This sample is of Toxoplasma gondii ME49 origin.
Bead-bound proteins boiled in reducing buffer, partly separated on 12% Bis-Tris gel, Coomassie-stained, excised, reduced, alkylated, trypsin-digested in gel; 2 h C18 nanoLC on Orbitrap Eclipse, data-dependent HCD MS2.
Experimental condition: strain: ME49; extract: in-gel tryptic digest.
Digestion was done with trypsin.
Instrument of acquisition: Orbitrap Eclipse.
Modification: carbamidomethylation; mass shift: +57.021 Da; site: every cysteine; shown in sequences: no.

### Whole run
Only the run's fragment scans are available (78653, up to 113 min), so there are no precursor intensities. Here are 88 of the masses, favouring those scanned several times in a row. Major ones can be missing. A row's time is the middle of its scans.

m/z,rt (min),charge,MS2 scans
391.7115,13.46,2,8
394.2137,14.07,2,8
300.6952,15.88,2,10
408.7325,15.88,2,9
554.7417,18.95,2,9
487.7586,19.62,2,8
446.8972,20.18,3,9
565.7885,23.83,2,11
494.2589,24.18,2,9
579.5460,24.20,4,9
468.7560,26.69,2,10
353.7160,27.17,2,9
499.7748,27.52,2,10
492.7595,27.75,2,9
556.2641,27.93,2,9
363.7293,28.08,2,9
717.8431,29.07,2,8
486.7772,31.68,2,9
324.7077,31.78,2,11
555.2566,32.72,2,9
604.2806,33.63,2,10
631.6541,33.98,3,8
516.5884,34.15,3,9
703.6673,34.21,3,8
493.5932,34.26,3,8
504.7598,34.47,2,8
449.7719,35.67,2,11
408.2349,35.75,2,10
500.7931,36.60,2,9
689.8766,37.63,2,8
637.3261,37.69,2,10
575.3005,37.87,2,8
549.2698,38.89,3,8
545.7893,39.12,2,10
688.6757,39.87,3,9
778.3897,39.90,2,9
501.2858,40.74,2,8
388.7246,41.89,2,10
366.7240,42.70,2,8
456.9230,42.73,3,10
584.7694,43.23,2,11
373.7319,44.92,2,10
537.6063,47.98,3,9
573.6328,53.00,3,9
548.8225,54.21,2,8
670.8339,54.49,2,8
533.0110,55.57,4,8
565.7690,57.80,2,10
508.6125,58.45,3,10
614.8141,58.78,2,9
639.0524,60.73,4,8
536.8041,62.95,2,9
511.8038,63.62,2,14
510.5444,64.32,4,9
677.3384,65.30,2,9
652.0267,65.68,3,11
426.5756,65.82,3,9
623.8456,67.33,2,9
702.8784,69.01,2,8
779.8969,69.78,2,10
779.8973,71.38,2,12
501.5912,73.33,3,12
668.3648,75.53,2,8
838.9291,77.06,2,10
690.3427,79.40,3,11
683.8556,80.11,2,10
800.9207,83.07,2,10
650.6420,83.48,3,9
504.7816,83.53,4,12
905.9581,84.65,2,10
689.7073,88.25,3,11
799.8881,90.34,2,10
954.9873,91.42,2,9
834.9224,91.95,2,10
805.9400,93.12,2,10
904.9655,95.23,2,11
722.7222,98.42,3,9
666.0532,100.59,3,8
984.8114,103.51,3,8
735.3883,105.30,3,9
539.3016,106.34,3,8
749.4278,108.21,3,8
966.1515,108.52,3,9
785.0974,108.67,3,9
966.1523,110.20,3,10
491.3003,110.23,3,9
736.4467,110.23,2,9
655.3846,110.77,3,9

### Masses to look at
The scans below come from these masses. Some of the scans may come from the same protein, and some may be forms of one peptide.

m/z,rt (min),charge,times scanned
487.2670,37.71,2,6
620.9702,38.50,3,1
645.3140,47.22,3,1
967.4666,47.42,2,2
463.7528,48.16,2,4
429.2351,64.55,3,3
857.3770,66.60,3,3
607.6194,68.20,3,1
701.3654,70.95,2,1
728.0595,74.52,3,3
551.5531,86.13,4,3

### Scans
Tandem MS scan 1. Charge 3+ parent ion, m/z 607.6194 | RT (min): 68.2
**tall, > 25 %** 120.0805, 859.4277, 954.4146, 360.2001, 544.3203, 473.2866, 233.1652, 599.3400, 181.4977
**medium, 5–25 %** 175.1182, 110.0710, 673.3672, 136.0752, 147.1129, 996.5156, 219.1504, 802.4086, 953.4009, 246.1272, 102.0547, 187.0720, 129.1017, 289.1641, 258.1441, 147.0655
Potential peptides:
1) GDGDGSGAVFVGEEAIANR	90%
From: Actin like protein ALP1 (ALP1, A0A125YSC1)
Labelled peaks:
imm(E) 102.0547
imm(F) 120.0805
y1 175.1182
internal-GE 187.0720
y2 289.1641
y3 360.2001
y4 473.2866
y5 544.3203
y6 673.3672
y7 802.4086
y8 859.4277

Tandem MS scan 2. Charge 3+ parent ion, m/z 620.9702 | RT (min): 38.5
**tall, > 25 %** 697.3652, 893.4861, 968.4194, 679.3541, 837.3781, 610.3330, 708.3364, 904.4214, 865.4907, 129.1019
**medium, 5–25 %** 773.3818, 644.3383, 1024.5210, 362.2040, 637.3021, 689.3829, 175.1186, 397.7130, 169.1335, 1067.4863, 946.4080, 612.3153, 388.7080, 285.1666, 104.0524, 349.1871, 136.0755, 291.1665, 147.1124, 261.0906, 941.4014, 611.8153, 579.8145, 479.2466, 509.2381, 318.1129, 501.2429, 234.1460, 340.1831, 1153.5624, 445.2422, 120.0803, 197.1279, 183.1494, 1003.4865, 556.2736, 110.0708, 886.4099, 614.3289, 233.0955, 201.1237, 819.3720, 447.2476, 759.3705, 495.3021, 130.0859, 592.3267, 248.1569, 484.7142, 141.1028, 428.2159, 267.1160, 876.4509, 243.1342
Potential peptides:
1) RQPLDSPVMEAQM[+15.9949]AGSK	99%
From: MIR domain-containing protein (TGME49_228630, S8GFY7)
Labelled peaks:
imm(M) 104.0524
y1-18 129.1019
y1-17 130.0859
y1 147.1124
internal-PV-28 169.1335
internal-PV 197.1279
internal-ME-28 233.0955
y2 234.1460
b4^2 248.1569
internal-ME 261.0906
b2 285.1666
y3 291.1665
b6-18^2 340.1831
b6^2 349.1871
y4 362.2040
b7-18^2 388.7080
b7^2 397.7130
y5-64 445.2422
b8^2 447.2476
y9^2 484.7142
b4 495.3021
y5 509.2381
b5-18 592.3267
b5 610.3330
y6 637.3021
y7-64 644.3383
b6-18 679.3541
b6 697.3652
y7 708.3364
y8-64 773.3818
y8-18 819.3720
y8 837.3781
a8 865.4907
b8-17 876.4509
b8 893.4861
y9-64 904.4214
y9 968.4194
y10-64 1003.4865
b9 1024.5210
y10 1067.4863
b10 1153.5624

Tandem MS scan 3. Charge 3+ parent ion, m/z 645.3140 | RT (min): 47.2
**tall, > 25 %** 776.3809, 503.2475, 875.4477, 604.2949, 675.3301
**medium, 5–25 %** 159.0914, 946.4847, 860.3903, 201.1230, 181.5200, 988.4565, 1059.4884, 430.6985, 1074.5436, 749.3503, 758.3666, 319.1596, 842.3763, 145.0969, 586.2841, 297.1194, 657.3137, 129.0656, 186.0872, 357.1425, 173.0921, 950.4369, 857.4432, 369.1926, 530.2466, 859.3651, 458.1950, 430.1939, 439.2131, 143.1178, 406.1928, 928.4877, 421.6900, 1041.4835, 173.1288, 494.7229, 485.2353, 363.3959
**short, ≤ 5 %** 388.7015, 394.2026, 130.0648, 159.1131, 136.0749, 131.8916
Potential peptides:
1) ISWGSGSGQQAVTATPSGDK	99%
From: MIR domain-containing protein (TGME49_228630, S8GFY7)
Labelled peaks:
internal-TA-28 145.0969
imm(W) 159.0914
internal-TA 173.0921
a2 173.1288
internal-GQ 186.0872
b2 201.1230
y3 319.1596
internal-PSGD 357.1425
b3-18 369.1926
y4 406.1928
y5-18 485.2353
y5 503.2475
y6-18 586.2841
y6 604.2949
y7-18 657.3137
y7 675.3301
y8-18 758.3666
y8 776.3809
b9-18 842.3763
y9-18 857.4432
b9 860.3903
y9 875.4477
y10 946.4847
b10 988.4565
b11-18 1041.4835
b11 1059.4884
y11 1074.5436

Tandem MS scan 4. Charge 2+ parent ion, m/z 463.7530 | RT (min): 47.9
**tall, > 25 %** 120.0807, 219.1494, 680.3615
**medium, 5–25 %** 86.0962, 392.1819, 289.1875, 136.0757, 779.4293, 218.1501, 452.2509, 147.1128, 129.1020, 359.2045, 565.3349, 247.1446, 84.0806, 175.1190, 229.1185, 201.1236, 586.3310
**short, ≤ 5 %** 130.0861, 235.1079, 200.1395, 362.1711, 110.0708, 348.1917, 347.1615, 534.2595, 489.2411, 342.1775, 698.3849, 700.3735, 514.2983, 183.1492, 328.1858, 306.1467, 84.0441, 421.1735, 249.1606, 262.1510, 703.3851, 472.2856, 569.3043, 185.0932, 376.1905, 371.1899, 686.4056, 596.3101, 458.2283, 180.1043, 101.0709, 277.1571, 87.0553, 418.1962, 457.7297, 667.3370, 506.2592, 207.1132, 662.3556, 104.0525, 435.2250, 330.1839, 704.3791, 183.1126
Potential peptides:
1) FVDLYAAK	99%
From: Actin like protein ALP1 (ALP1, A0A125YSC1)
Labelled peaks:
imm(K-17) 84.0806
imm(L/I) 86.0962
imm(F) 120.0807
y1-18 129.1020
y1-17 130.0861
imm(Y) 136.0757
y1 147.1128
y2-18 200.1395
y2-17 201.1236
internal-YA-28 207.1132
y2 218.1501
a2 219.1494
internal-DL 229.1185
internal-YA 235.1079
b2 247.1446
internal-LY-28 249.1606
internal-LY 277.1571
y3 289.1875
internal-YAA 306.1467
internal-VDL 328.1858
internal-LYA 348.1917
b3 362.1711
internal-DLY 392.1819
y4-17 435.2250
y4 452.2509
y5 565.3349
y6-18 662.3556
y6 680.3615
y7 779.4293

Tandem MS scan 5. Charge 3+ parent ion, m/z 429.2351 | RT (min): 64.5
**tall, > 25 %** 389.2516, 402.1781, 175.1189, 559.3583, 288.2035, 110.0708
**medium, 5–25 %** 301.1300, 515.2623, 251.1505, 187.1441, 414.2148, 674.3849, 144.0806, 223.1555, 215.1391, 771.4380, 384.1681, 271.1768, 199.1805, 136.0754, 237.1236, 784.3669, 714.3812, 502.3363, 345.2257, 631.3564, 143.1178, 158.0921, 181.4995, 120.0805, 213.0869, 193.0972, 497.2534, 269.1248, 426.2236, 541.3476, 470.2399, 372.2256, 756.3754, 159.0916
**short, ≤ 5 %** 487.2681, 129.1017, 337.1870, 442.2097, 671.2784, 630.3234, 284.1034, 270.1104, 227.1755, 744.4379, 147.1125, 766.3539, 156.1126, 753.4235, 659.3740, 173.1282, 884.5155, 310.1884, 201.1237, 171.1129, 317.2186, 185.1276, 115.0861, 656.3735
Potential peptides:
1) TYHLPDGLTLR	99%
From: Actin like protein ALP1 (ALP1, A0A125YSC1)
Labelled peaks:
imm(H) 110.0708
imm(Y) 136.0754
internal-GL-28 143.1178
y1-17 158.0921
internal-GL 171.1129
y1 175.1189
internal-LT-28 187.1441
internal-PD 213.0869
internal-LT 215.1391
internal-HL-28 223.1555
a2 237.1236
internal-HL 251.1505
internal-PDG 270.1104
y2-17 271.1768
y2 288.2035
internal-YH 301.1300
y3-17 372.2256
b3-18 384.1681
y3 389.2516
b3 402.1781
internal-YHL 414.2148
a4 487.2681
b4-18 497.2534
y4 502.3363
b4 515.2623
y5-18 541.3476
y5 559.3583
y6-18 656.3735
y6 674.3849
y7-18 753.4235
b7-18 766.3539
y7 771.4380
b7 784.3669
y8 884.5155

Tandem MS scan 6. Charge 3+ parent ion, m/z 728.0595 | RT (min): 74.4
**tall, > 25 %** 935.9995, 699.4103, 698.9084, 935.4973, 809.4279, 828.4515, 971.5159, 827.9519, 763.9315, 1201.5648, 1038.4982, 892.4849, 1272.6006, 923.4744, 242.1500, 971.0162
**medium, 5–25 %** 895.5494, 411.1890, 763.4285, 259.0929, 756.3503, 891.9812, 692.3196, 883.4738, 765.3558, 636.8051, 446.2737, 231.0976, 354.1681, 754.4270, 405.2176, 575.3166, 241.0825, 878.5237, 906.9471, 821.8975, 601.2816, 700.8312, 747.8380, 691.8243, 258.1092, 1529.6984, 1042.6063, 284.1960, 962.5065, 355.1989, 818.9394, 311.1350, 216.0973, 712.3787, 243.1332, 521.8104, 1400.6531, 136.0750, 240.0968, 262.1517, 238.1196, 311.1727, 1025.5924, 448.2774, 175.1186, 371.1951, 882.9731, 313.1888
Potential peptides:
1) AGLASQEEPSAVFPTIVGRPR	90%
From: Actin like protein ALP1 (ALP1, A0A125YSC1)
Labelled peaks:
y1 175.1186
b3 242.1500
b4 313.1888
internal-PSAV 355.1989
internal-SAVF 405.2176
y8^2 448.2774
y9^2 521.8104
y13^2 698.9084
y13^2 13C 699.4103
y14-18^2 754.4270
y14^2 763.4285
y14^2 13C 763.9315
y15-18^2 818.9394
y15^2 827.9519
y15^2 13C 828.4515
y8-17 878.5237
y16-18^2 882.9731
y16-17^2 883.4738
y16^2 891.9812
y16^2 13C 892.4849
y8 895.5494
y17^2 935.4973
y17^2 13C 935.9995
y18-17^2 962.5065
y18^2 971.0162
y18^2 13C 971.5159
y9-17 1025.5924
y9 1042.6063
Probable second peptide in the scan: EELGLIEQAYDNPHEALSR, charge 3, m/z 728.69; its peaks: b2 259.0929, y2 262.1517, y4 446.2737, y5 575.3166, y6 712.3787, y7 809.4279, y8 923.4744, y9 1038.4982, y10 1201.5648, y11 1272.6006, y12 1400.6531, y13 1529.6984

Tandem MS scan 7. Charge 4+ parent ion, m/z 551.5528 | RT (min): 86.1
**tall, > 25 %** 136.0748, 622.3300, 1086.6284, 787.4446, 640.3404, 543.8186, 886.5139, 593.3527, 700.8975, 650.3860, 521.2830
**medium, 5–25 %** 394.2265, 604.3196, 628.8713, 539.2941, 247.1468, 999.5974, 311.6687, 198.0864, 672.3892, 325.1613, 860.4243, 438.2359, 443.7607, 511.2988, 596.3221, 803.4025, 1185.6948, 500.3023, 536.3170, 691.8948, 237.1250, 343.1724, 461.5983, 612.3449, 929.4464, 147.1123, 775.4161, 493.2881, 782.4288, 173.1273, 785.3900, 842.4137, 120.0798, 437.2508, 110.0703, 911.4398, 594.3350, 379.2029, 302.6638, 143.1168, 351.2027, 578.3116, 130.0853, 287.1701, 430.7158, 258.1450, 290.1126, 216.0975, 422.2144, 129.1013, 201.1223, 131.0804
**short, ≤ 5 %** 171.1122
Potential peptides:
1) EGRPVTYGSAVSLVHVLSGFK	99%
From: MIR domain-containing protein (TGME49_228630, S8GFY7)
Labelled peaks:
imm(H) 110.0703
imm(F) 120.0798
y1-18 129.1013
y1-17 130.0853
imm(Y) 136.0748
internal-AV-28 143.1168
y1 147.1123
internal-AV 171.1122
internal-VT-28 173.1273
internal-GSA-18 198.0864
internal-VT 201.1223
internal-GSA 216.0975
internal-SAV 258.1450
b6-18^2 311.6687
b3-18 325.1613
b3 343.1724
y3 351.2027
y7^2 394.2265
b4-18 422.2144
b8^2 430.7158
internal-SLVH 437.2508
y4 438.2359
y8^2 443.7607
y9^2 500.3023
a5 511.2988
b5-18 521.2830
b5 539.2941
y10^2 543.8186
y11^2 593.3527
a6 612.3449
b6-18 622.3300
y12^2 628.8713
b6 640.3404
y6 650.3860
y13^2 672.3892
y14-18^2 691.8948
y14^2 700.8975
y15^2 782.4288
b7-18 785.3900
y7 787.4446
b7 803.4025
b8-18 842.4137
b8 860.4243
y8 886.5139
b9-18 929.4464
y9 999.5974
y10 1086.6284
y11 1185.6948

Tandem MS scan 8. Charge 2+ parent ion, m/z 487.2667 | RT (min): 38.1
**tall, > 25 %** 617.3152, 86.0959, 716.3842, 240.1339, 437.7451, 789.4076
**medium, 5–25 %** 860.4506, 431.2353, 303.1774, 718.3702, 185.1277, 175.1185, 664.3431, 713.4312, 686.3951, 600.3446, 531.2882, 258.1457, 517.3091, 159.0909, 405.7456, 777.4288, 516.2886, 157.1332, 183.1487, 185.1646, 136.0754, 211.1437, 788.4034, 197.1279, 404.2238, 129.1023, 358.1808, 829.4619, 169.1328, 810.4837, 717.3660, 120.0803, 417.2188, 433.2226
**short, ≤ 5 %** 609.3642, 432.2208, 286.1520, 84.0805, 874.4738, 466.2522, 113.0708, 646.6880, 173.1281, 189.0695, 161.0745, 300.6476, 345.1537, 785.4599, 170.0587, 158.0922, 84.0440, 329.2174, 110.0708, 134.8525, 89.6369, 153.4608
Potential peptides:
1) GSLVWQGAR	99%
From: Actin like protein ALP1 (ALP1, A0A125YSC1)
Labelled peaks:
imm(Q-17) 84.0440
imm(L/I) 86.0959
y1-17 158.0922
imm(W) 159.0909
y1 175.1185
b3-18 240.1339
b3 258.1457
y3-17 286.1520
y5-17^2 300.6476
y3 303.1774
y4 431.2353
y5 617.3152
y6 716.3842
y7 829.4619
Probable second peptide in the scan: LAAWVEQR, charge 2, m/z 486.77; its peaks: b2 185.1277, y3 432.2208, y4 531.2882, y5 717.3660, y6 788.4034

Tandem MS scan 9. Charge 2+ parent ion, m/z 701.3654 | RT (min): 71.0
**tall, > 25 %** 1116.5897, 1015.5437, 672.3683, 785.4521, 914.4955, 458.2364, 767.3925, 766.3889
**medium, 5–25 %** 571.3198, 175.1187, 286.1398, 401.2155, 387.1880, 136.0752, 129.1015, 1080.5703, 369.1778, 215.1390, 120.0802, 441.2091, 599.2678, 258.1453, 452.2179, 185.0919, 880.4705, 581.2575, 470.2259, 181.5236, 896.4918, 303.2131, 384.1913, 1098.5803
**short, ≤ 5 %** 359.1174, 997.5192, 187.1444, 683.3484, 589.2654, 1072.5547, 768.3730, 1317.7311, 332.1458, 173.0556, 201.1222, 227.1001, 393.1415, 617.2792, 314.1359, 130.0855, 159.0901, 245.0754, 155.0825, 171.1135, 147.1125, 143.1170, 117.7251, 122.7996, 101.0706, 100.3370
Potential peptides:
1) DGITTEITLGPER	99%
From: Actin like protein ALP1 (ALP1, A0A125YSC1)
Labelled peaks:
internal-GI-28 143.1170
internal-GP 155.0825
internal-GI 171.1135
b2 173.0556
y1 175.1187
internal-IT-28 187.1444
internal-IT 215.1390
a3 258.1453
b3 286.1398
internal-TTE-18 314.1359
internal-TTE 332.1458
b4-18 369.1778
y3-17 384.1913
b4 387.1880
y3 401.2155
y4-17 441.2091
y4 458.2364
b5-18 470.2259
y5 571.3198
b6-18 599.2678
b6 617.2792
y6 672.3683
y7 785.4521
y8-18 896.4918
y8 914.4955
y9 1015.5437
y10 1116.5897

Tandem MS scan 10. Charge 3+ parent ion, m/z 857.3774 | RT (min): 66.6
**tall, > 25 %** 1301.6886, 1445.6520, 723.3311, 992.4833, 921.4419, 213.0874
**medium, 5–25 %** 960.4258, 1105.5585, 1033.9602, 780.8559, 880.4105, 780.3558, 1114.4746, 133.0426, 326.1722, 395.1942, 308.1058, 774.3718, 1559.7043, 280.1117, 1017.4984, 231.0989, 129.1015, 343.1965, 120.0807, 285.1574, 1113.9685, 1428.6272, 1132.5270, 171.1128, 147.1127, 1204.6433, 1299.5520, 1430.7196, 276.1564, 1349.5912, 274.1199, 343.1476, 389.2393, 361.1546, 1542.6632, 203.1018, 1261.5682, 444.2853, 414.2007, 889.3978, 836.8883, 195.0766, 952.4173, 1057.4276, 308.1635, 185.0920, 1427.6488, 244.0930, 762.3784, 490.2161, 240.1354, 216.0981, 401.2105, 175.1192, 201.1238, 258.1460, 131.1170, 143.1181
Potential peptides:
1) ETLCFCSLNPSEDQNRDDLEK	99%
From: Actin like protein ALP1 (ALP1, A0A125YSC1)
Labelled peaks:
imm(F) 120.0807
y1-18 129.1015
imm(C(cam)) 133.0426
y1 147.1127
internal-PS 185.0920
internal-SL 201.1238
a2 203.1018
b2-18 213.0874
internal-DQ-28 216.0981
b2 231.0989
internal-DQ 244.0930
y2-18 258.1460
y2 276.1564
internal-CF-28 280.1117
internal-CF 308.1058
b3-18 326.1722
internal-CSL 361.1546
y3 389.2393
y12^2 723.3311
y13^2 780.3558
y13^2 13C 780.8559
y14^2 836.8883
y15^2 880.4105
y16^2 960.4258
y8 1017.4984
y17^2 1033.9602
y18^2 1113.9685
y18^2 13C 1114.4746
y9 1132.5270
y10 1261.5682
y12-18 1427.6488
y12-17 1428.6272
y12 1445.6520
y13-17 1542.6632
y13 1559.7043

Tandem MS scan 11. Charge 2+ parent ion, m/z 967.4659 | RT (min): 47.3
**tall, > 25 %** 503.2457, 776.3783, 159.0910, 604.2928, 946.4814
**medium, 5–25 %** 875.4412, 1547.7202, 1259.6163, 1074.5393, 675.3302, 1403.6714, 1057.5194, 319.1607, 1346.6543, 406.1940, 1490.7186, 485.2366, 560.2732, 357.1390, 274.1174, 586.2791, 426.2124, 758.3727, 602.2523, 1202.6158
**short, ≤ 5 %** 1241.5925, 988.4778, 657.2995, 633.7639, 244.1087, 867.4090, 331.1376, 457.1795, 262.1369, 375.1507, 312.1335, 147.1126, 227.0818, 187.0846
Same neutral mass as scan 3, at another charge and at about the same time. The peaks in common include scan 3's y4, y5, y6, y7, y8, y9, y10 and y11.
Potential peptides:
1) ISWGSGSGQQAVTATPSGDK	99%
From: MIR domain-containing protein (TGME49_228630, S8GFY7)
Labelled peaks:
y1 147.1126
imm(W) 159.0910
internal-WG 244.1087
y2 262.1369
internal-SW 274.1174
y3 319.1607
internal-SWG 331.1376
internal-PSGD 357.1390
y4 406.1940
b4-18 426.2124
y5-18 485.2366
y5 503.2457
y6-18 586.2791
y6 604.2928
b7-18 657.2995
y7 675.3302
y8-18 758.3727
y8 776.3783
y18^2 867.4090
y9 875.4412
y10 946.4814
y11-17 1057.5194
y11 1074.5393
y12 1202.6158
b13-18 1241.5925
b13 1259.6163
y14 1346.6543
y15 1403.6714
y16 1490.7186
y17 1547.7202

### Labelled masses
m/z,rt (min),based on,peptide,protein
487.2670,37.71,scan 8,GSLVWQGAR,ALP1
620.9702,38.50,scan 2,RQPLDSPVMEAQM[+15.9949]AGSK,MIR domain-containing protein (S8GFY7)
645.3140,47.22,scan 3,ISWGSGSGQQAVTATPSGDK,MIR domain-containing protein (S8GFY7)
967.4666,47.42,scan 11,ISWGSGSGQQAVTATPSGDK,MIR domain-containing protein (S8GFY7)
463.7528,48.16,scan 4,FVDLYAAK,ALP1
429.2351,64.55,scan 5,TYHLPDGLTLR,ALP1
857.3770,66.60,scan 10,ETLCFCSLNPSEDQNRDDLEK,ALP1
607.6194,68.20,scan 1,GDGDGSGAVFVGEEAIANR,ALP1
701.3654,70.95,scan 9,DGITTEITLGPER,ALP1
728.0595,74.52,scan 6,AGLASQEEPSAVFPTIVGRPR,ALP1
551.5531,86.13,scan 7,EGRPVTYGSAVSLVHVLSGFK,MIR domain-containing protein (S8GFY7)

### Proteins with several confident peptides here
- Scans 1, 4, 5, 6, 8, 9 and 10: 7 peptides of Actin like protein ALP1 (ALP1, A0A125YSC1). These scans cover residues 39-59, 62-88, 239-283 and 367-375 of its 414 residues.
- Scans 2, 3, 7 and 11: 3 peptides of MIR domain-containing protein (TGME49_228630, S8GFY7). These scans cover residues 82-102, 108-127 and 146-162 of its 328 residues.